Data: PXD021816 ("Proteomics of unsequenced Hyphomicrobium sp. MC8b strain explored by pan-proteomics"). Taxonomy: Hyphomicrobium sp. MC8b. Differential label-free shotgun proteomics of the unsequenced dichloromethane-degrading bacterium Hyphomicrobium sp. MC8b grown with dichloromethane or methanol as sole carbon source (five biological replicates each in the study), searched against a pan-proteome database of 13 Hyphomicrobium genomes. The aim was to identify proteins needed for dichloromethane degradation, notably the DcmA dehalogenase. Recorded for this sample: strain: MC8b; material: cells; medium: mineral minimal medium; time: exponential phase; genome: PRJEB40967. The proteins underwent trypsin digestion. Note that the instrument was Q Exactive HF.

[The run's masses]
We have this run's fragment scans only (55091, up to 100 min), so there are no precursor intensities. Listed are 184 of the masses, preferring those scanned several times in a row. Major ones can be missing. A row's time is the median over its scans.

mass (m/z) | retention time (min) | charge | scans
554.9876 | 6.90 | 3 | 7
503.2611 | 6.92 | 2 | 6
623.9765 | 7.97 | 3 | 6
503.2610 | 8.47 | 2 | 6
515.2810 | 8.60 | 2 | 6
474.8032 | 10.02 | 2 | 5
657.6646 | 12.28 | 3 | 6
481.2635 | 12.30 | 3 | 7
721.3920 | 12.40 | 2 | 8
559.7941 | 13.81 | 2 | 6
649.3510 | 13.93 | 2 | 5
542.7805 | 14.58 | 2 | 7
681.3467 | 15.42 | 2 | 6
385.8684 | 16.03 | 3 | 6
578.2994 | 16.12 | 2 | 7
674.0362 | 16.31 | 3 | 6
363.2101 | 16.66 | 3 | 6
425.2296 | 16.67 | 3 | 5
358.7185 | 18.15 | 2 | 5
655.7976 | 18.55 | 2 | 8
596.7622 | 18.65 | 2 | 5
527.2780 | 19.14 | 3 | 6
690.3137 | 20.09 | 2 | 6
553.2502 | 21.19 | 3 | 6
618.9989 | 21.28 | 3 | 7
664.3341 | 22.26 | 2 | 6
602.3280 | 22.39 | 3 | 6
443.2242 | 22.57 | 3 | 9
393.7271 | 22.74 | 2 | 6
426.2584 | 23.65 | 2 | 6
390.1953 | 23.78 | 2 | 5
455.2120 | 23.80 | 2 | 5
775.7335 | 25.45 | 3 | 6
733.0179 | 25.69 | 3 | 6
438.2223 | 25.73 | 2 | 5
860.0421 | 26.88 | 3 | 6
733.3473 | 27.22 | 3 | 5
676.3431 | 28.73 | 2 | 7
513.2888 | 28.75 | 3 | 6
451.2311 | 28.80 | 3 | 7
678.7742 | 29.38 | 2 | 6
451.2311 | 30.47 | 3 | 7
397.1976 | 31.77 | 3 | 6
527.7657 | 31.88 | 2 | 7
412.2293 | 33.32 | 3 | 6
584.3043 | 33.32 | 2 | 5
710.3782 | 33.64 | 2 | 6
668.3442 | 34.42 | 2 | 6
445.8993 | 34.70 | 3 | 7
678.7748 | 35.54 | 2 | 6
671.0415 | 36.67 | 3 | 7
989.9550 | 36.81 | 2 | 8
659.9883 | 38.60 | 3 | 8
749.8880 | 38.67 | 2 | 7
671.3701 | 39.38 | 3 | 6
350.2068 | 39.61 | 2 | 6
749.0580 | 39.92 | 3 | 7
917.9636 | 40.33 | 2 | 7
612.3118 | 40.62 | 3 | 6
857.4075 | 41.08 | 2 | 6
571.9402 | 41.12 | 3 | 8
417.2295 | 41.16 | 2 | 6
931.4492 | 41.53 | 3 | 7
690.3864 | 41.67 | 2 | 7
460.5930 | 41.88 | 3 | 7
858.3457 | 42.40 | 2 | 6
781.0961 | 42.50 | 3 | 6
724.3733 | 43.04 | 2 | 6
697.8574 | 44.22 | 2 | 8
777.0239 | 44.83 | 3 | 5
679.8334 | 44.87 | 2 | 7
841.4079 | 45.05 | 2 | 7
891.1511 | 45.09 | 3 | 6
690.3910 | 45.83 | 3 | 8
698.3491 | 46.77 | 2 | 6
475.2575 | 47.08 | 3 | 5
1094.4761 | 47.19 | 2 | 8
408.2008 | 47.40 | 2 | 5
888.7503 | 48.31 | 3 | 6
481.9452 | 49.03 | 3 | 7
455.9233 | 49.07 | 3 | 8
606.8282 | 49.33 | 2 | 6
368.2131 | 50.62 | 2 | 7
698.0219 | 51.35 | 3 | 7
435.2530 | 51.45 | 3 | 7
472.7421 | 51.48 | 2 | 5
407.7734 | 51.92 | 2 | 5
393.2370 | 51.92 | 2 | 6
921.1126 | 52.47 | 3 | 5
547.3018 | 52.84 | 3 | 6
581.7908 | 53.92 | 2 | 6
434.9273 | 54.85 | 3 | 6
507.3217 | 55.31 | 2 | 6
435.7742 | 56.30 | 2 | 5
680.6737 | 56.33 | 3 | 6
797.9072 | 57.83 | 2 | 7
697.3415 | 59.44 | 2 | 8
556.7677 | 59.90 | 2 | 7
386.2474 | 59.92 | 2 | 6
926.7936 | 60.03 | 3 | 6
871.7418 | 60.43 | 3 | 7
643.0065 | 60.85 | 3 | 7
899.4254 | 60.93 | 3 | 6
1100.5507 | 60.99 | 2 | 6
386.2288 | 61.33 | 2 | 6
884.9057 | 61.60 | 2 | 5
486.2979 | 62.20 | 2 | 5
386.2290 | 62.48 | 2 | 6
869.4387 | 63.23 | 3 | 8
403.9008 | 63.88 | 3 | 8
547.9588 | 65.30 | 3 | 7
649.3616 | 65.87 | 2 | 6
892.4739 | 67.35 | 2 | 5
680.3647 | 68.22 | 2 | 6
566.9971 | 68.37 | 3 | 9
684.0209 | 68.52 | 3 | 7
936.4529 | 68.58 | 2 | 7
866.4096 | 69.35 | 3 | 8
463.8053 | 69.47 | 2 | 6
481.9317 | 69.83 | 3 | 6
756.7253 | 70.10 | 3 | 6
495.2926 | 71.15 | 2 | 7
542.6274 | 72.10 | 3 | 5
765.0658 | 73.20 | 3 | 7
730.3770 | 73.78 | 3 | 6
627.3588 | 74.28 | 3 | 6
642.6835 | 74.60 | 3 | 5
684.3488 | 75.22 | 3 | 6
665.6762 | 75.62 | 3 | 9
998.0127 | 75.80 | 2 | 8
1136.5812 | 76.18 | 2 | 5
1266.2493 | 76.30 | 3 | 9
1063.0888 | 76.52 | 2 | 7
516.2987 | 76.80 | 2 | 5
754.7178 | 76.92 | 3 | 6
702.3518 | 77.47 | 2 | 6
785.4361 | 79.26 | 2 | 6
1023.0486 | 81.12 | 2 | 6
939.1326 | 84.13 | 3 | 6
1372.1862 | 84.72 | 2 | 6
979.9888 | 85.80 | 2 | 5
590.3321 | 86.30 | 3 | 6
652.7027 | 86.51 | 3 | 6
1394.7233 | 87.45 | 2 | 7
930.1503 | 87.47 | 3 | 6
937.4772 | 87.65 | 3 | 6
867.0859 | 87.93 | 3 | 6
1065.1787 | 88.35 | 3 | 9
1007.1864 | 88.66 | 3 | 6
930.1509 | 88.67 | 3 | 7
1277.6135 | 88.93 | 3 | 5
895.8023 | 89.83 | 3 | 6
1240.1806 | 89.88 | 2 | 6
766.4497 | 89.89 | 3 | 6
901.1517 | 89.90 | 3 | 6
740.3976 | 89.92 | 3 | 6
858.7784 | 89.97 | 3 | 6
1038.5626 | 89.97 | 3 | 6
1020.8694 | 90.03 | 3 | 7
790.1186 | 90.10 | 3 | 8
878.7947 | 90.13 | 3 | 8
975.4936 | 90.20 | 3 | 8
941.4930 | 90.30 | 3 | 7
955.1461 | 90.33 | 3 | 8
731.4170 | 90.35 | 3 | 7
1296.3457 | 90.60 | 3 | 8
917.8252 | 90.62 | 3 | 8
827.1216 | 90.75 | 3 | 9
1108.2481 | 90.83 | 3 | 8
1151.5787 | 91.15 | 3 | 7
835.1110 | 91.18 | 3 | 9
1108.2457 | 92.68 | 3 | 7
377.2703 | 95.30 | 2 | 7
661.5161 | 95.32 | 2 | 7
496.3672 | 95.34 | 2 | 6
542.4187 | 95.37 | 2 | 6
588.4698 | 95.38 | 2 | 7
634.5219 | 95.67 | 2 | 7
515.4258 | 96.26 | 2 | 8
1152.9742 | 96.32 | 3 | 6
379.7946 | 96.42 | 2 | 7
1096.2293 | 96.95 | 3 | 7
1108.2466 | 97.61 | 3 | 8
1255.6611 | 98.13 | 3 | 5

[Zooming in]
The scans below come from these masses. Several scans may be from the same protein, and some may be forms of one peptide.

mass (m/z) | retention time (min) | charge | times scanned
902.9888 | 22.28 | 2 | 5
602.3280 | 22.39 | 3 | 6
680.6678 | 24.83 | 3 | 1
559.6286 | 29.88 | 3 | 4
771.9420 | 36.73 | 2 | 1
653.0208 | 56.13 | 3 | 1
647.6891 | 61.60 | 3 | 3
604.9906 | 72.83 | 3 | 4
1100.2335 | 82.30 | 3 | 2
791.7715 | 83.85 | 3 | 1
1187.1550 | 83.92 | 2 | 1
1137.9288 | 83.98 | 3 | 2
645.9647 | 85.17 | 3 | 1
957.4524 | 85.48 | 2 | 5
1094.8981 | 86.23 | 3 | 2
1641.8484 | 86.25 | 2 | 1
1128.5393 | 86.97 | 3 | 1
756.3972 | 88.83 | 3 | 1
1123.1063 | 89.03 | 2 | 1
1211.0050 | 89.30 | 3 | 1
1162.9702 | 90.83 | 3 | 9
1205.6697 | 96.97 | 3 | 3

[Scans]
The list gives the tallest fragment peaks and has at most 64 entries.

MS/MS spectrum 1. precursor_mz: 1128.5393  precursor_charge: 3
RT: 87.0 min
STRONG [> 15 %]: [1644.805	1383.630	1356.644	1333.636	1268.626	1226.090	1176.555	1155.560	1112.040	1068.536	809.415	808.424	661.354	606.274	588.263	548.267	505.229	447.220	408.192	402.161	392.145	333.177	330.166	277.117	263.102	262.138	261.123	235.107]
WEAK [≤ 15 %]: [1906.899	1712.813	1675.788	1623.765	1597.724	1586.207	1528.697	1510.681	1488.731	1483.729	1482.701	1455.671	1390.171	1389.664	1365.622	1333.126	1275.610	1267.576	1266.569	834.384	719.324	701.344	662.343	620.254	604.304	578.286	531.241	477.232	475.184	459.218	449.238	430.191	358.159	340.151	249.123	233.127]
Fragment matches: 262.138: y2 +DK, 333.177: y3 +A, 447.220: y4 +N, 548.267: y5 +T, 661.354: y6 +I, 808.424: y7 +F, 1068.536: y9 +PY, 1155.560: y10 +S, 578.286: y10++, 1488.731: y13 +GYL, 1644.805: y14 +R, 1906.899: y16 +FD, 1112.040: y19++ +GMQ, 1176.555: y20++ +E, 1226.090: y21++ +V, 1275.610: y22++ +V, 1333.126: y23++ +D, 1389.664: y24++ +L, 330.166: b3 +TLD, 477.232: b4 +F, 606.274: b5 +E, 834.384: b7 +LD, 430.191: y4-NH3, 531.241: y5-NH3, 459.218: b4-H2O, 588.263: b5-H2O, 701.344: b6-H2O, 449.238: a4, 233.127: int. PY-CO, 235.107: int. DF-CO, 249.123: int. FE-CO, 261.123: int. PY, 263.102: int. DF, 277.117: int. FE, 340.151: int. ELD-H2O, 358.159: int. ELD, 392.145: int. DFE, 402.161: int. TNAD, 408.192: int. PYF, 505.229: int. LDFE, 1333.636: y23++ iso1, 1390.171: y24++ iso1
First choice: TLDFELDVVEGMQFDRGYLSPYFITNADK 0.99
From: Chaperonin GroEL (groEL, A0A1I7MYD5, Hyphomicrobium facile)

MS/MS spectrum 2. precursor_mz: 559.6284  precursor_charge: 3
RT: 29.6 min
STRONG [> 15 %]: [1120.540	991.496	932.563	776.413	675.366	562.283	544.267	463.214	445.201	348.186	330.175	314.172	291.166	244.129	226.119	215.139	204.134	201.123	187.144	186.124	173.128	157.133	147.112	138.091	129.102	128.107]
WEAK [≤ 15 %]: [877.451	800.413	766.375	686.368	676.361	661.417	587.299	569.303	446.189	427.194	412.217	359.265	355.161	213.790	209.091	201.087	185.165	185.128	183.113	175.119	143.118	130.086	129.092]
Fragment matches: 147.112: y1 +K, 204.134: y2 +G, 291.166: y3 +S, 348.186: y4 +G, 463.214: y5 +D, 562.283: y6 +V, 675.366: y7 +I, 776.413: y8 +T, 991.496: y10 +NT, 1120.540: y11 +E, 201.123: b2 +VT, 686.368: b6, 800.413: b7 +N, 129.102: y1-H2O, 130.086: y1-NH3, 186.124: y2-H2O, 330.175: y4-H2O, 445.201: y5-H2O, 446.189: y5-NH3, 544.267: y6-H2O, 183.113: b2-H2O, 173.128: a2, 187.144: int. TI-CO, 215.139: int. TI, 244.129: int. DK
First choice: VTIDKENTTIVDGSGK 0.99
From: Chaperonin GroEL (groEL, A0A1I7MYD5, Hyphomicrobium facile)

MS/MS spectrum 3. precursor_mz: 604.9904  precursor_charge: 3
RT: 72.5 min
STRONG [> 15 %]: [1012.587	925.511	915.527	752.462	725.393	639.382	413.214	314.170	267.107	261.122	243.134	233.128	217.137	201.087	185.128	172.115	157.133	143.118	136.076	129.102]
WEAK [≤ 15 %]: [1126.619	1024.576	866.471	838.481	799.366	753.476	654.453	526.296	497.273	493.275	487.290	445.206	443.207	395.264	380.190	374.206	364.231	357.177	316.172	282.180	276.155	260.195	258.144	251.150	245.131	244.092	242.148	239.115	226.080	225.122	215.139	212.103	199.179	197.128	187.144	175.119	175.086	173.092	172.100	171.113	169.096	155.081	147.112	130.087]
Fragment matches: 147.112: y1 +K, 276.155: y2 +E, 413.214: y3 +H, 526.296: y4 +I, 639.382: y5 +L, 752.462: y6 +I, 915.527: y7 +Y, 1012.587: y8 +P, 1126.619: y9 +N, 245.131: b2 +MI, 316.172: b3 +A, 445.206: b4 +E, 129.102: y1-H2O, 130.087: y1-NH3, 258.144: y2-H2O, 217.137: a2, 314.170: int. IAE, 357.177: int. LEN, 364.231: int. LIH, 374.206: int. PYI, 380.190: int. IHE, 487.290: int. PYIL, 493.275: int. LIHE, 136.076: Y immonium
First choice: MIAELENPYILIHEK 0.99
From: Chaperonin GroEL (groEL, A0A1I7MYD5, Hyphomicrobium facile)

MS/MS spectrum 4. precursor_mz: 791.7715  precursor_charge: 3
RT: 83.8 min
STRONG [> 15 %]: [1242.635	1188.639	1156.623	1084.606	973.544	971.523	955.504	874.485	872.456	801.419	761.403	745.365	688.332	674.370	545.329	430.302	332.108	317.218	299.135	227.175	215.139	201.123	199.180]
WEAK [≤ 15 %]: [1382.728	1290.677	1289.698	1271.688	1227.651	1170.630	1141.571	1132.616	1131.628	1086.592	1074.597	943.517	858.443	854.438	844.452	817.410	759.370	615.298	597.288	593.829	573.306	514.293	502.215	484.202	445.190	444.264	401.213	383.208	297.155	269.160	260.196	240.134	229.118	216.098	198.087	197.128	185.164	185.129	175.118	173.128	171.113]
Fragment matches: 260.196: y2 +IK, 317.218: y3 +G, 430.302: y4 +L, 545.329: y5 +D, 674.370: y6 +E, 761.403: y7 +S, 874.485: y8 +I, 973.544: y9 +V, 1074.597: y10 +T, 1131.628: y11 +G, 1188.639: y12 +G, 1289.698: y13 +T, 444.264: b4, 573.306: b5 +E, 688.332: b6 +D, 801.419: b7 +I, 401.213: b7++, 872.456: b8 +A, 971.523: b9 +V, 1084.606: b10 +L, 1170.630: y12-H2O, 1271.688: y13-H2O, 854.438: b8-H2O, 1382.728: b14-H2O, 171.113: int. AV, 173.128: int. TV-CO, 185.129: int. IA, 197.128: int. LT-H2O, 198.087: int. TGG-H2O, 201.123: int. TV, 215.139: int. LT, 216.098: int. TGG, 229.118: int. DI, 332.108: int. SED, 445.190: int. ISED
First choice: KAMLEDIAVLTGGTVISEDLGIK 0.99
From: Chaperonin GroEL (groEL, A0A1I7MYD5, Hyphomicrobium facile)
Likely co-fragmented peptide: ILITWPLPEAAMAR [z=2] - 175.118: y1, 227.175: b2, 745.365: y7, 858.443: y8, 955.504: y9, 1242.635: y11

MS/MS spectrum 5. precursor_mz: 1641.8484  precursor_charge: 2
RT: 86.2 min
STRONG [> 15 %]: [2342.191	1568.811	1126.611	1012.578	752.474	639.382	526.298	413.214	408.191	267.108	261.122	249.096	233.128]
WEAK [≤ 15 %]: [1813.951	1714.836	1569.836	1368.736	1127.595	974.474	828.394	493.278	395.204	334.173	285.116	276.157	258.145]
Against scan 3, this peptide measures about 1469.73 Da heavier. Recurring here: scan 3's y2, y3, y4, y5, y6, y8 and y9. Moved by the same mass: that scan's b2 to 1714.836 (b15 here).
Fragment matches: 276.157: y2 +EK, 413.214: y3 +H, 526.298: y4 +I, 639.382: y5 +L, 752.474: y6 +I, 1012.578: y8 +PY, 1126.611: y9 +N, 1368.736: y11 +LE, 1568.811: y13 +AE, 2342.191: y20, 334.173: b3 +GYL, 828.394: b7, 1714.836: b15, 258.145: y2-H2O, 395.204: y3-H2O, 233.128: int. PY-CO, 249.096: int. HE-H2O, 261.122: int. PY, 267.108: int. HE, 408.191: int. PYF, 493.278: int. LIHE
First choice: GYLSPYFITNADKMIAELENPYILIHEK 0.90
From: Chaperonin GroEL (groEL, A0A1I7MYD5, Hyphomicrobium facile)

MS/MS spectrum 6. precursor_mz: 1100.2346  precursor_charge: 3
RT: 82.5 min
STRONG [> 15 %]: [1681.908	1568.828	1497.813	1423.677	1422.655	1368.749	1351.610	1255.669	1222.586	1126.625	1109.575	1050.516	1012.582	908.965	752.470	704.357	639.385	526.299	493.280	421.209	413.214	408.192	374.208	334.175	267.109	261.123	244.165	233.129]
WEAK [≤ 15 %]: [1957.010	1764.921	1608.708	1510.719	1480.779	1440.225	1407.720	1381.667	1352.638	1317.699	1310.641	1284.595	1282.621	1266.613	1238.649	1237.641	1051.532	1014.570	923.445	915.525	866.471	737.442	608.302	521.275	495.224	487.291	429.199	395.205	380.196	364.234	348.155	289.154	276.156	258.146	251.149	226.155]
Relative to scan 5, the neutral mass is about 16.00 Da heavier. The peaks in common include scan 5's y3, y4, y5, y6, y8, y9, y11 and y13.
Fragment matches: 276.156: y2 +EK, 413.214: y3 +H, 526.299: y4 +I, 639.385: y5 +L, 752.470: y6 +I, 915.525: y7 +Y, 1012.582: y8 +P, 1126.625: y9 +N, 1255.669: y10 +E, 1368.749: y11 +L, 1497.813: y12 +E, 1568.828: y13 +A, 1681.908: y14 +I, 334.175: b3 +GYL, 421.209: b4 +S, 258.146: y2-H2O, 395.205: y3-H2O, 1237.641: y10-H2O, 1238.649: y10-NH3, 1480.779: y12-NH3, 233.129: int. PY-CO, 251.149: int. IH, 261.123: int. PY, 267.109: int. HE, 348.155: int. SPY, 364.234: int. LIH, 374.208: int. PYI, 380.196: int. IHE, 408.192: int. PYF, 487.291: int. PYIL, 493.280: int. LIHE, 495.224: int. SPYF, 521.275: int. PYFI
First choice: GYLSPYFITNADKM[Oxidation]IAELENPYILIHEK 0.90
From: Chaperonin GroEL (groEL, A0A1I7MYD5, Hyphomicrobium facile)

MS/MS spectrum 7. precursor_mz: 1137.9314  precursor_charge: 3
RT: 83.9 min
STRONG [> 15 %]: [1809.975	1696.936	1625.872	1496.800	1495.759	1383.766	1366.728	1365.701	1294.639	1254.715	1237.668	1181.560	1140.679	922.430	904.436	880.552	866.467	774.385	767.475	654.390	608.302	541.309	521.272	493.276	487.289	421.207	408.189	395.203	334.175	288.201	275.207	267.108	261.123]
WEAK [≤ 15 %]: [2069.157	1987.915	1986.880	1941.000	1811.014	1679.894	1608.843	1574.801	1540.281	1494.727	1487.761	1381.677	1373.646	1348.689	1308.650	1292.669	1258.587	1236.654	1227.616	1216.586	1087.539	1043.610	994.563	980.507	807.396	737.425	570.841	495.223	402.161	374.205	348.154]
Fragment matches: 275.207: y2 +KK, 541.309: y4 +HE, 654.390: y5 +I, 767.475: y6 +L, 880.552: y7 +I, 1043.610: y8 +Y, 1140.679: y9 +P, 570.841: y9++, 1254.715: y10 +N, 1383.766: y11 +E, 1625.872: y13 +EL, 1696.936: y14 +A, 1809.975: y15 +I, 2069.157: y17 +KM, 1495.759: y25++, 334.175: b3 +GYL, 421.207: b4 +S, 1227.616: b11, 1366.728: y11-NH3, 1608.843: y13-NH3, 1679.894: y14-NH3, 261.123: int. PY, 267.108: int. HE, 348.154: int. SPY, 374.205: int. PYI, 395.203: int. HEK, 402.161: int. TNAD, 408.189: int. PYF, 487.289: int. PYIL, 493.276: int. LIHE, 495.223: int. SPYF, 521.272: int. PYFI
First choice: GYLSPYFITNADKMIAELENPYILIHEKK as its M+1 isotope 0.98
From: Chaperonin GroEL (groEL, A0A1I7MYD5, Hyphomicrobium facile)

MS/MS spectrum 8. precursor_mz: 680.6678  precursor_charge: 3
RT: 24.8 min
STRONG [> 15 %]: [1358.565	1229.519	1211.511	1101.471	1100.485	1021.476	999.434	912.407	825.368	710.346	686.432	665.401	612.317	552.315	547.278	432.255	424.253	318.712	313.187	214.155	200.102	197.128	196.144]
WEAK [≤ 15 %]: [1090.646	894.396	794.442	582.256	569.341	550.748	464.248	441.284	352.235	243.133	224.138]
Fragment matches: 432.255: y3 +REK, 547.278: y4 +D, 710.346: y5 +Y, 825.368: y6 +D, 912.407: y7 +S, 999.434: y8 +S, 1100.485: y9 +T, 550.748: y9++, 1229.519: y10 +E, 1358.565: y11 +E, 441.284: b4, 569.341: b5 +Q, 894.396: y7-H2O, 1211.511: y10-H2O, 224.138: b2-H2O, 352.235: b3-H2O, 424.253: b4-NH3, 552.315: b5-NH3, 665.401: b6-NH3, 794.442: b7-NH3, 214.155: a2, 200.102: int. AQ, 243.133: int. IE, 313.187: int. AQI
First choice: QIKAQIEETSSDYDREK 0.99
From: Chaperonin GroEL (groEL, A0A1I7MYD5, Hyphomicrobium facile)

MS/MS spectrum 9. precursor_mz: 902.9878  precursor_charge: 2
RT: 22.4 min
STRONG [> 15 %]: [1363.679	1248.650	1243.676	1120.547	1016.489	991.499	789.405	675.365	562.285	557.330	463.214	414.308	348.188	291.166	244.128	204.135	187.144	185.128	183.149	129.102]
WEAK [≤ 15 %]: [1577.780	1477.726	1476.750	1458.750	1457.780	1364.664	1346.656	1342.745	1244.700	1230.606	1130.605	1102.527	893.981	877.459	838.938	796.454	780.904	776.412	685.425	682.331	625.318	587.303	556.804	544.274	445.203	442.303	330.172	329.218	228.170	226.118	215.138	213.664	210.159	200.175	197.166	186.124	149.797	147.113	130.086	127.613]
Relative to scan 2, the neutral mass is about 128.10 Da heavier. The peaks in common include scan 2's y3, y4, y5, y6, y7, y8, y10 and y11. Shifted by that mass: that scan's b2 to 329.218 (b3 here).
Fragment matches: 147.113: y1 +K, 204.135: y2 +G, 291.166: y3 +S, 348.188: y4 +G, 463.214: y5 +D, 562.285: y6 +V, 675.365: y7 +I, 776.412: y8 +T, 877.459: y9 +T, 991.499: y10 +N, 1120.547: y11 +E, 1248.650: y12 +K, 1363.679: y13 +D, 682.331: y13++, 1476.750: y14 +I, 1577.780: y15 +T, 789.405: y15++, 838.938: y16++ +V, 228.170: b2 +KV, 329.218: b3 +T, 442.303: b4 +I, 557.330: b5 +D, 685.425: b6 +K, 1130.605: b10, 1243.676: b11 +I, 1342.745: b12 +V, 1457.780: b13 +D, 129.102: y1-H2O, 130.086: y1-NH3, 186.124: y2-H2O, 330.172: y4-H2O, 445.203: y5-H2O, 544.274: y6-H2O, 1102.527: y11-H2O, 1346.656: y13-NH3, 1458.750: y14-H2O, 210.159: b2-H2O, 796.454: b7-H2O, 556.804: b10-H2O++, 200.175: a2, 414.308: a4, 893.981: parent-H2O++, 187.144: int. TI-CO, 215.138: int. TI, 244.128: int. DK
First choice: KVTIDKENTTIVDGSGK 0.99
From: Chaperonin GroEL (groEL, A0A1I7MYD5, Hyphomicrobium facile)

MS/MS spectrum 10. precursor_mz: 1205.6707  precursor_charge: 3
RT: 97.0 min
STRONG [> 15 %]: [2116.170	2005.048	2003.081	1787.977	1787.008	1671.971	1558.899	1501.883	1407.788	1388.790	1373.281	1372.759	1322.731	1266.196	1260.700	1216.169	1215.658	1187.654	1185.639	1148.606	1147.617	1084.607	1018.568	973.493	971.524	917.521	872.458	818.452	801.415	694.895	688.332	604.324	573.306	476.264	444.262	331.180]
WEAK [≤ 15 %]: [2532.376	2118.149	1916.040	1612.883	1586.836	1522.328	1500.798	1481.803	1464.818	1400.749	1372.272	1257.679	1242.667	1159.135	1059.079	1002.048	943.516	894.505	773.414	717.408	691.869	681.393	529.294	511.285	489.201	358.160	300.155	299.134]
Fragment matches: 331.180: b3 +KAM, 444.262: b4 +L, 573.306: b5 +E, 688.332: b6 +D, 801.415: b7 +I, 872.458: b8 +A, 971.524: b9 +V, 1084.607: b10 +L, 1185.639: b11 +T, 1242.667: b12 +G, 1400.749: b14 +GT, 1612.883: b16 +VI, 691.869: b14-H2O++, 1481.803: b15-H2O, 300.155: int. DIA, 358.160: int. LED, 489.201: int. MLED
First choice: KAMLEDIAVLTGGTVISEDLGIKLETVTLQQLGR as its M+3 isotope 0.80 / KAMLEDIAVLTGGTVISEDLGIKLETVTLQ[Deamidated]QLGR as its M+2 isotope 0.05 / KAMLEDIAVLTGGTVISEDLGIKLETVTLQQ[Deamidated]LGR as its M+2 isotope 0.05
From: Chaperonin GroEL (groEL, A0A1I7MYD5, Hyphomicrobium facile)

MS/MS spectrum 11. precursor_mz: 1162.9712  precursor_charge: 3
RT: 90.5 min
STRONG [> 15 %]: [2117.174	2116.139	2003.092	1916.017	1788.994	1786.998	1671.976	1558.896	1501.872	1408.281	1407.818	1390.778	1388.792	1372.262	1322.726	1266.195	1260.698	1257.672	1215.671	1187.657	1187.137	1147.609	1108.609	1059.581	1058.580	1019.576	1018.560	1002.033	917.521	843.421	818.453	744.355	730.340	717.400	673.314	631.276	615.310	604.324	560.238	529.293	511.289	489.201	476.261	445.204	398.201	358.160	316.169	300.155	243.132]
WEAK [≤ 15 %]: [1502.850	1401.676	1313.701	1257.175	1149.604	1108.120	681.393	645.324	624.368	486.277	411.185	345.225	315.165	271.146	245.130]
Fragment matches: 345.225: y3 +LGR, 316.169: b3 +AML, 445.204: b4 +E, 560.238: b5 +D, 673.314: b6 +I, 744.355: b7 +A, 843.421: b8 +V, 645.324: a6
First choice: AMLEDIAVLTGGTVISEDLGIKLETVTLQQLGR as its M+3 isotope 0.35 / AMLEDIAVLTGGTVISEDLGIKLETVTLQQ[Deamidated]LGR as its M+2 isotope 0.10 / AMLEDIAVLTGGTVISEDLGIKLETVTLQ[Deamidated]QLGR as its M+2 isotope 0.10
From: Chaperonin GroEL (groEL, A0A1I7MYD5, Hyphomicrobium facile), if the peptide is right

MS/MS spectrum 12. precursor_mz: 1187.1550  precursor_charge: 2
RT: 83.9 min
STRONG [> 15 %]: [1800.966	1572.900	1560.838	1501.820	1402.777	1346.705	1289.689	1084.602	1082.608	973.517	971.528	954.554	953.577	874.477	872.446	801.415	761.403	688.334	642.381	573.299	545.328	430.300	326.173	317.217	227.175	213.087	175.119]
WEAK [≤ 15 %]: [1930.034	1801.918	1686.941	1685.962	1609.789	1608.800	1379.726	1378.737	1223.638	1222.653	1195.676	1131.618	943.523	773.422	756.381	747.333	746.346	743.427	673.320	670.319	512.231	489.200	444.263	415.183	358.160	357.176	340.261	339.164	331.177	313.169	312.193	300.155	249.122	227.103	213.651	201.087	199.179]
Same neutral mass as scan 4, in a different charge state and at about the same time. Recurring here: that scan's b10, y3, y4, y5, y7, y8, y11 and y13.
Fragment matches: 317.217: y3 +GIK, 430.300: y4 +L, 545.328: y5 +D, 761.403: y7 +SE, 874.477: y8 +I, 1131.618: y11 +GTV, 1289.689: y13 +TG, 1402.777: y14 +L, 1501.820: y15 +V, 1572.900: y16 +A, 1685.962: y17 +I, 1800.966: y18 +D, 1930.034: y19 +E, 331.177: b3 +KAM, 444.263: b4 +L, 573.299: b5 +E, 688.334: b6 +D, 801.415: b7 +I, 872.446: b8 +A, 971.528: b9 +V, 1084.602: b10 +L, 313.169: b3-H2O, 670.319: b6-H2O, 773.422: a7, 943.523: a9, 300.155: int. DIA, 358.160: int. LED, 415.183: int. EDLG, 489.200: int. MLED
First choice: KAMLEDIAVLTGGTVISEDLGIK 0.99
From: Chaperonin GroEL (groEL, A0A1I7MYD5, Hyphomicrobium facile)

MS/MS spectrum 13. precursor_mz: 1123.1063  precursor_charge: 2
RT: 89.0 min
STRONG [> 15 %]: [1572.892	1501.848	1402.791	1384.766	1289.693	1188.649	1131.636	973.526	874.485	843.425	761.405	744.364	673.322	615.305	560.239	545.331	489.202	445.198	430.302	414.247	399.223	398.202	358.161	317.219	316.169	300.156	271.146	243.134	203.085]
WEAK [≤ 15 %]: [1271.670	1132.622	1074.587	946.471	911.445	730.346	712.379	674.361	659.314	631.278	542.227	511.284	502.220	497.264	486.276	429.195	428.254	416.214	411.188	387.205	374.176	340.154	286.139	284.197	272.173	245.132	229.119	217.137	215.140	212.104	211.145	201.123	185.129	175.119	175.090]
Relative to scan 4, the neutral mass is about 128.09 Da lighter. The peaks in common include scan 4's y3, y4, y5, y7, y8, y11, y12 and y13. Shifted by that mass: that scan's b4 to 316.169 (b3 here), b6 to 560.239 (b5 here), b7 to 673.322 (b6 here), b8 to 744.364 (b7 here), b9 to 843.425 (b8 here).
Fragment matches: 317.219: y3 +GIK, 430.302: y4 +L, 545.331: y5 +D, 761.405: y7 +SE, 874.485: y8 +I, 1131.636: y11 +GTV, 1188.649: y12 +G, 1289.693: y13 +T, 1402.791: y14 +L, 1501.848: y15 +V, 1572.892: y16 +A, 203.085: b2 +AM, 316.169: b3 +L, 560.239: b5 +ED, 673.322: b6 +I, 744.364: b7 +A, 843.425: b8 +V, 1384.766: y14-H2O, 542.227: b5-H2O, 175.090: a2, 185.129: int. IA, 201.123: int. TV, 215.140: int. LT, 217.137: int. ML-CO, 229.119: int. DI, 243.134: int. LE, 245.132: int. ML, 284.197: int. IAV, 286.139: int. DLG, 300.156: int. DIA, 358.161: int. LED, 374.176: int. MLE, 399.223: int. DIAV, 429.195: int. EDIA, 489.202: int. MLED
First choice: AMLEDIAVLTGGTVISEDLGIK 0.99
From: Chaperonin GroEL (groEL, A0A1I7MYD5, Hyphomicrobium facile)

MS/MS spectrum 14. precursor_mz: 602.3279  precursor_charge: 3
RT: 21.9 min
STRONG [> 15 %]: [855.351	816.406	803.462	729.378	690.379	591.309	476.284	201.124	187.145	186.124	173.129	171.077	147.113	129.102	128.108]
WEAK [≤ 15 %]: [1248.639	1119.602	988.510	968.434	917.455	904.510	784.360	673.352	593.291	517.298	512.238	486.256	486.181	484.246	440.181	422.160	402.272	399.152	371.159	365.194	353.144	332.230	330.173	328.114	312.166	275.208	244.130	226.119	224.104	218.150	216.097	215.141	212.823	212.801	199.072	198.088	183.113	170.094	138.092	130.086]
Against scan 2, this peptide measures about 128.10 Da heavier. Shared peaks include that scan's b2 and y1. Shifted by that mass: scan 2's y2 to 332.230 (y3 here), y4 to 476.284 (y5 here), y5 to 591.309 (y6 here), y6 to 690.379 (y7 here), y7 to 803.462 (y8 here).
Fragment matches: 147.113: y1 +K, 275.208: y2 +K, 332.230: y3 +G, 476.284: y5 +GS, 591.309: y6 +D, 690.379: y7 +V, 803.462: y8 +I, 904.510: y9 +T, 1119.602: y11 +NT, 1248.639: y12 +E, 201.124: b2 +VT, 129.102: y1-H2O, 130.086: y1-NH3, 673.352: y7-NH3, 183.113: b2-H2O, 173.129: a2, 486.256: int. IDKE
First choice: VTIDKENTTIVDGSGKK 0.99
From: Chaperonin GroEL (groEL, A0A1I7MYD5, Hyphomicrobium facile)

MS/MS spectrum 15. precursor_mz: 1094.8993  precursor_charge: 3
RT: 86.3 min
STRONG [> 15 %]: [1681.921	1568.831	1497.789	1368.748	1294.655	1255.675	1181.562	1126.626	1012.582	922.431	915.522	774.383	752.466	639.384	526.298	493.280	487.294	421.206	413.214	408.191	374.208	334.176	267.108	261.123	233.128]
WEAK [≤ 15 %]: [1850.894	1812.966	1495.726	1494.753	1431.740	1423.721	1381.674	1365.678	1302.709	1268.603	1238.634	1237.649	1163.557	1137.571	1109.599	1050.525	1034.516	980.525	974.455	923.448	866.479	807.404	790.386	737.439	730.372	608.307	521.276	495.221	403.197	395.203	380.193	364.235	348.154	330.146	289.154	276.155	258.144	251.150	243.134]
Same neutral mass as scan 5, in a different charge state and at about the same time. Recurring here: that scan's y3, y4, y5, y6, y8, y9, y11 and y13.
Fragment matches: 276.155: y2 +EK, 413.214: y3 +H, 526.298: y4 +I, 639.384: y5 +L, 752.466: y6 +I, 915.522: y7 +Y, 1012.582: y8 +P, 1126.626: y9 +N, 1255.675: y10 +E, 1368.748: y11 +L, 1497.789: y12 +E, 1568.831: y13 +A, 1681.921: y14 +I, 1812.966: y15 +M, 1431.740: y24++, 334.176: b3 +GYL, 421.206: b4 +S, 258.144: y2-H2O, 395.203: y3-H2O, 1109.599: y9-NH3, 1237.649: y10-H2O, 1238.634: y10-NH3, 403.197: b4-H2O, 233.128: int. PY-CO, 243.134: int. EL, 251.150: int. IH, 261.123: int. PY, 267.108: int. HE, 330.146: int. SPY-H2O, 348.154: int. SPY, 364.235: int. LIH, 374.208: int. PYI, 380.193: int. IHE, 408.191: int. PYF, 487.294: int. PYIL, 493.280: int. LIHE, 495.221: int. SPYF, 521.276: int. PYFI, 737.439: int. PYILIH
First choice: GYLSPYFITNADKMIAELENPYILIHEK 0.99
From: Chaperonin GroEL (groEL, A0A1I7MYD5, Hyphomicrobium facile)

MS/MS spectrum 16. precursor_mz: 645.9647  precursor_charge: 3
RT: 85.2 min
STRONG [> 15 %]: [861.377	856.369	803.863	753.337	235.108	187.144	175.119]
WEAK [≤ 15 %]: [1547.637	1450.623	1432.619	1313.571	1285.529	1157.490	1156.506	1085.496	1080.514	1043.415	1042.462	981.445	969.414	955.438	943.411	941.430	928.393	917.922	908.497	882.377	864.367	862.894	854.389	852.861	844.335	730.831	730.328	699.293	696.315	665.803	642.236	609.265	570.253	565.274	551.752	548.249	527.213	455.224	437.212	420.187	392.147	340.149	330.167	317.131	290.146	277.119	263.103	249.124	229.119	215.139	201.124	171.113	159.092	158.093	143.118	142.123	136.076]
Against scan 1, this peptide measures about 1447.72 Da lighter. Recurring here: scan 1's b3. Shifted by that mass, divided by the ion's charge: that scan's y23++ to 609.265 (y10++ here), y24++ to 665.803 (y11++ here).
Fragment matches: 175.119: y1 +R, 290.146: y2 +D, 437.212: y3 +F, 565.274: y4 +Q, 696.315: y5 +M, 753.337: y6 +G, 882.377: y7 +E, 981.445: y8 +V, 1080.514: y9 +V, 609.265: y10++ +D[Cation:Na], 665.803: y11++ +L, 730.328: y12++ +E, 803.863: y13++ +F, 861.377: y14++ +D, 917.922: y15++ +L, 215.139: b2 +TL, 330.167: b3 +D, 856.369: b7, 955.438: b8 +V, 158.093: y1-NH3, 420.187: y3-NH3, 548.249: y4-NH3, 340.149: y5-NH3++, 864.367: y7-H2O, 1313.571: y11-NH3, 852.861: y14-NH3++, 187.144: a2, 201.124: int. LD-CO, 229.119: int. LD, 235.108: int. DF-CO, 249.124: int. FE-CO, 263.103: int. DF, 277.119: int. FE, 392.147: int. DFE, 527.213: int. FELD[Cation:Na]
First choice: TLDFELDVVEGMQFDR plus a sodium ion in place of a proton (+21.982 Da), site not determined 0.90
From: Chaperonin GroEL (groEL, A0A1I7MYD5, Hyphomicrobium facile)

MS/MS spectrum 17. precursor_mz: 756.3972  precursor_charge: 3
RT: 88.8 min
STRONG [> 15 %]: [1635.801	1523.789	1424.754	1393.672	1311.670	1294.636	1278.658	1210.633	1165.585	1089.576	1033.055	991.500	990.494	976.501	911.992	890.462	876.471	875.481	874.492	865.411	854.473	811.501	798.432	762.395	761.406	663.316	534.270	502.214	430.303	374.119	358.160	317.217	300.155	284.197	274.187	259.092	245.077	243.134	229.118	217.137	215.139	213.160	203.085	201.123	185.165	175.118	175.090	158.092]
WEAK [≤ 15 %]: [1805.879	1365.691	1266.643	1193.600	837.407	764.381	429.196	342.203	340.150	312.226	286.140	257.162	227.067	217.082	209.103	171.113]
Fragment matches: none made
First choice: no reliable match

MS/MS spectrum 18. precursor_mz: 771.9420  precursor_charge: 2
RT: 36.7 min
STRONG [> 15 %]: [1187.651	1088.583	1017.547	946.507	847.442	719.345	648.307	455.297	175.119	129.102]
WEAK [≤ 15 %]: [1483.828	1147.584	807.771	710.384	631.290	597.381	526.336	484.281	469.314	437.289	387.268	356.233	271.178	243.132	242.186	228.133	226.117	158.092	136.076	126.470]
Fragment matches: 175.119: y1 +R, 648.307: y6, 719.345: y7 +A, 847.442: y8 +K, 946.507: y9 +V, 1017.547: y10 +A, 1088.583: y11 +A, 1187.651: y12 +V, 228.133: b3 +GGL, 356.233: b4 +K, 455.297: b5 +V, 526.336: b6 +A, 597.381: b7 +A, 158.092: y1-NH3, 631.290: y6-NH3, 437.289: b5-H2O, 226.117: int. APG, 242.186: int. LK
First choice: GGLKVAAVKAPGFGDR 0.99
From: Chaperonin GroEL (groEL, A0A1I7MYD5, Hyphomicrobium facile)

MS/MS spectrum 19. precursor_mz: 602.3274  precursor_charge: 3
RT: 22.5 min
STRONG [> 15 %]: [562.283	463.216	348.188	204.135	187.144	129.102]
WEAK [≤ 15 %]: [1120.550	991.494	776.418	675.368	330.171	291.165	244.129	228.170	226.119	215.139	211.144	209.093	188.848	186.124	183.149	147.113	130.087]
The same neutral mass as scan 9, in a different charge state and at about the same time. Recurring here: scan 9's y2, y3, y4, y5, y6, y7, y8 and y11.
Fragment matches: 147.113: y1 +K, 204.135: y2 +G, 291.165: y3 +S, 348.188: y4 +G, 463.216: y5 +D, 562.283: y6 +V, 675.368: y7 +I, 776.418: y8 +T, 1120.550: y11 +ENT, 228.170: b2 +KV, 129.102: y1-H2O, 130.087: y1-NH3, 186.124: y2-H2O, 211.144: b2-NH3, 187.144: int. TI-CO, 215.139: int. TI, 244.129: int. DK
First choice: KVTIDKENTTIVDGSGK 0.99
From: Chaperonin GroEL (groEL, A0A1I7MYD5, Hyphomicrobium facile)

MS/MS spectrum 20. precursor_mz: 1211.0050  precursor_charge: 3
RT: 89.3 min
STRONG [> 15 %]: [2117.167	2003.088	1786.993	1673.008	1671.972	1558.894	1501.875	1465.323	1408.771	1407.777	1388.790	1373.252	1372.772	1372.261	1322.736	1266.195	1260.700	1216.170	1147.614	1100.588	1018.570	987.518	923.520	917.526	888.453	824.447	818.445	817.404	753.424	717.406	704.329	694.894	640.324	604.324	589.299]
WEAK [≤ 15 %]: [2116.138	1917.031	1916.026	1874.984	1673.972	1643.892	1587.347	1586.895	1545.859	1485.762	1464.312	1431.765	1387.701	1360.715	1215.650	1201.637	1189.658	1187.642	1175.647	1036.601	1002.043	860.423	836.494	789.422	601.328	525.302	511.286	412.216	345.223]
Fragment matches: 345.223: y3 +LGR, 589.299: b5, 704.329: b6 +D, 817.404: b7 +I, 888.453: b8 +A, 987.518: b9 +V, 1100.588: b10 +L, 1201.637: b11 +T, 601.328: b11++, 525.302: b5-CH4SO, 640.324: b6-CH4SO, 824.447: b8-CH4SO, 923.520: b9-CH4SO, 1036.601: b10-CH4SO
First choice: KAM[Oxidation]LEDIAVLTGGTVISEDLGIKLETVTLQQLGR as its M+3 isotope 0.60
From: Chaperonin GroEL (groEL, A0A1I7MYD5, Hyphomicrobium facile), if the peptide is right

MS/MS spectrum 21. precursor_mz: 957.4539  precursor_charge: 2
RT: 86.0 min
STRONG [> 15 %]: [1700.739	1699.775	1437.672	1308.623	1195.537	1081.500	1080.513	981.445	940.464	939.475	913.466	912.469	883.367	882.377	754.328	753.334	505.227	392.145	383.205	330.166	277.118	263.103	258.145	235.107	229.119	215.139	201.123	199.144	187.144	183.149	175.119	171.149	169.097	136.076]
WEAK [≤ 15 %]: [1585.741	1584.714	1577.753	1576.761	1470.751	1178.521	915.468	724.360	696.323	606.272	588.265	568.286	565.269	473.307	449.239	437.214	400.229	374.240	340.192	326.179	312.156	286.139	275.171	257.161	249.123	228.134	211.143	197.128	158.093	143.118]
Compared with scan 16, this peptide measures about 21.98 Da lighter. Shared peaks include that scan's b3, y1, y3, y4, y6, y7, y8 and y9.
Fragment matches: 175.119: y1 +R, 437.214: y3 +FD, 565.269: y4 +Q, 753.334: y6 +GM, 882.377: y7 +E, 981.445: y8 +V, 1080.513: y9 +V, 1195.537: y10 +D, 1308.623: y11 +L, 1437.672: y12 +E, 1699.775: y14 +DF, 215.139: b2 +TL, 330.166: b3 +D, 606.272: b5 +FE, 158.093: y1-NH3, 1178.521: y10-NH3, 197.128: b2-H2O, 312.156: b3-H2O, 588.265: b5-H2O, 187.144: a2, 171.149: int. VV-CO, 199.144: int. VV, 201.123: int. LD-CO, 229.119: int. LD, 235.107: int. DF-CO, 249.123: int. FE-CO, 263.103: int. DF, 277.118: int. FE, 286.139: int. VEG, 392.145: int. DFE, 505.227: int. LDFE
First choice: TLDFELDVVEGMQFDR 0.99
From: Chaperonin GroEL (groEL, A0A1I7MYD5, Hyphomicrobium facile)

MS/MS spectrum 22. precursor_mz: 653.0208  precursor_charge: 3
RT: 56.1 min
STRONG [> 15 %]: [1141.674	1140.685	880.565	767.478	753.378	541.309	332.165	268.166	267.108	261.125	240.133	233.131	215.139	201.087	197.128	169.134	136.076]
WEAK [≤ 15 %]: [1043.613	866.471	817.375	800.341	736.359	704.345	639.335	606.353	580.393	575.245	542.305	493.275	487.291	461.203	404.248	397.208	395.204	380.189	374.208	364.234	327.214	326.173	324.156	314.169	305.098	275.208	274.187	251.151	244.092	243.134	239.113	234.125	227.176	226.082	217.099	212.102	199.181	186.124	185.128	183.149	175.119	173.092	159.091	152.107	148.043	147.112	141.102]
Fragment matches: 147.112: y1 +K, 275.208: y2 +K, 404.248: y3 +E, 541.309: y4 +H, 767.478: y6 +LI, 880.565: y7 +I, 1043.613: y8 +Y, 1140.685: y9 +P, 261.125: b2 +M[Oxidation]I, 332.165: b3 +A, 461.203: b4 +E, 817.375: b7 +LEN, 197.128: b2-CH4SO, 268.166: b3-CH4SO, 397.208: b4-CH4SO, 639.335: b6-CH4SO, 753.378: b7-CH4SO, 800.341: b7-NH3, 233.131: a2, 173.092: int. AE-CO, 185.128: int. IA, 199.181: int. IL-CO, 201.087: int. AE, 212.102: int. NP, 215.139: int. EL-CO, 226.082: int. EN-H2O, 227.176: int. IL, 239.113: int. HE-CO, 243.134: int. EL, 244.092: int. EN, 251.151: int. IH, 267.108: int. HE, 314.169: int. IAE, 364.234: int. LIH, 374.208: int. PYI, 395.204: int. HEK, 487.291: int. PYIL, 493.275: int. LIHE, 136.076: Y immonium
First choice: M[Oxidation]IAELENPYILIHEKK 0.99
From: Chaperonin GroEL (groEL, A0A1I7MYD5, Hyphomicrobium facile)

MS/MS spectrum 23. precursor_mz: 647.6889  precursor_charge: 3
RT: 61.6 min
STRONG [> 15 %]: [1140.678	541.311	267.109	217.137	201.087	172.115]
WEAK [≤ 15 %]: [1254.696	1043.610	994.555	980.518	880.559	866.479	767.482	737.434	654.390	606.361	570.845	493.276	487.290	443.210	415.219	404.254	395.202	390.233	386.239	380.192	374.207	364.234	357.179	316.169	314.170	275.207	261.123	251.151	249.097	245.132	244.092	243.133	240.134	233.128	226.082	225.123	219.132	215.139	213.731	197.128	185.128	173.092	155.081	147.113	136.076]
Relative to scan 22, the neutral mass is about 16.00 Da lighter. Shared peaks include scan 22's y1, y2, y3, y4, y6, y7, y8 and y9. Moved by the same mass: that scan's b2 to 245.132, b3 to 316.169.
Fragment matches: 147.113: y1 +K, 275.207: y2 +K, 404.254: y3 +E, 541.311: y4 +H, 654.390: y5 +I, 767.482: y6 +L, 880.559: y7 +I, 1043.610: y8 +Y, 1140.678: y9 +P, 570.845: y9++, 1254.696: y10 +N, 245.132: b2 +MI, 316.169: b3 +A, 386.239: y3-H2O, 217.137: a2, 173.092: int. AE-CO, 185.128: int. IA, 201.087: int. AE, 215.139: int. EL-CO, 225.123: int. EL-H2O, 226.082: int. EN-H2O, 233.128: int. PY-CO, 243.133: int. EL, 244.092: int. EN, 249.097: int. HE-H2O, 251.151: int. IH, 261.123: int. PY, 267.109: int. HE, 314.170: int. IAE, 357.179: int. LEN, 364.234: int. LIH, 374.207: int. PYI, 380.192: int. IHE, 395.202: int. HEK, 443.210: int. AELE, 487.290: int. PYIL, 493.276: int. LIHE, 737.434: int. PYILIH, 136.076: Y immonium
First choice: MIAELENPYILIHEKK 0.99
From: Chaperonin GroEL (groEL, A0A1I7MYD5, Hyphomicrobium facile)

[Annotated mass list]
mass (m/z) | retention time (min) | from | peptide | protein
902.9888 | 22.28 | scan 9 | KVTIDKENTTIVDGSGK | groEL
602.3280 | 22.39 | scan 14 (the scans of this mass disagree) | VTIDKENTTIVDGSGKK | groEL
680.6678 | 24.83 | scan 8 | QIKAQIEETSSDYDREK | groEL
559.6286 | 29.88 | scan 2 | VTIDKENTTIVDGSGK | groEL
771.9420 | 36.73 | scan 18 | GGLKVAAVKAPGFGDR | groEL
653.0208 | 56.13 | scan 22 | M[Oxidation]IAELENPYILIHEKK | groEL
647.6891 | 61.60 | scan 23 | MIAELENPYILIHEKK | groEL
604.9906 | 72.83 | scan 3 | MIAELENPYILIHEK | groEL
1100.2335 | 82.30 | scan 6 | GYLSPYFITNADKM[Oxidation]IAELENPYILIHEK | groEL
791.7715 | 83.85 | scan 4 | KAMLEDIAVLTGGTVISEDLGIK | groEL
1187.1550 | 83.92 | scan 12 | KAMLEDIAVLTGGTVISEDLGIK | groEL
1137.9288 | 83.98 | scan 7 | GYLSPYFITNADKMIAELENPYILIHEKK as its M+1 isotope | groEL
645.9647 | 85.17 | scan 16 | TLDFELDVVEGMQFDR, carrying a sodium ion in place of a proton (+21.982 Da) at an undetermined site | groEL
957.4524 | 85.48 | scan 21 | TLDFELDVVEGMQFDR | groEL
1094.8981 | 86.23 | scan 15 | GYLSPYFITNADKMIAELENPYILIHEK | groEL
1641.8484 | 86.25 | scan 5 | GYLSPYFITNADKMIAELENPYILIHEK | groEL
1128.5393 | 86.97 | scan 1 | TLDFELDVVEGMQFDRGYLSPYFITNADK | groEL
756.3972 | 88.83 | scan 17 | no label | -
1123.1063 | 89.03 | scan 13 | AMLEDIAVLTGGTVISEDLGIK | groEL
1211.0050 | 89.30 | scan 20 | KAM[Oxidation]LEDIAVLTGGTVISEDLGIKLETVTLQQLGR as its M+3 isotope (uncertain) | groEL, if the peptide is right
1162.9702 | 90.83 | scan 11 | AMLEDIAVLTGGTVISEDLGIKLETVTLQQLGR as its M+3 isotope (only a guess) | groEL, if the peptide is right
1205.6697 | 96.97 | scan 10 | KAMLEDIAVLTGGTVISEDLGIKLETVTLQQLGR as its M+3 isotope (uncertain) | groEL

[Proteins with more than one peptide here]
- Scans 1, 2, 3, 4, 5, 6, 7, 8, 9, 10, 12, 13, 14, 15, 16, 18, 19, 21, 22 and 23: 14 peptides of Chaperonin GroEL (groEL, A0A1I7MYD5, Hyphomicrobium facile). These scans cover residues 181-225, 268-283, 285-318, 321-338 and 347-363 of its 548 residues. Scans 11 and 20 may belong here too.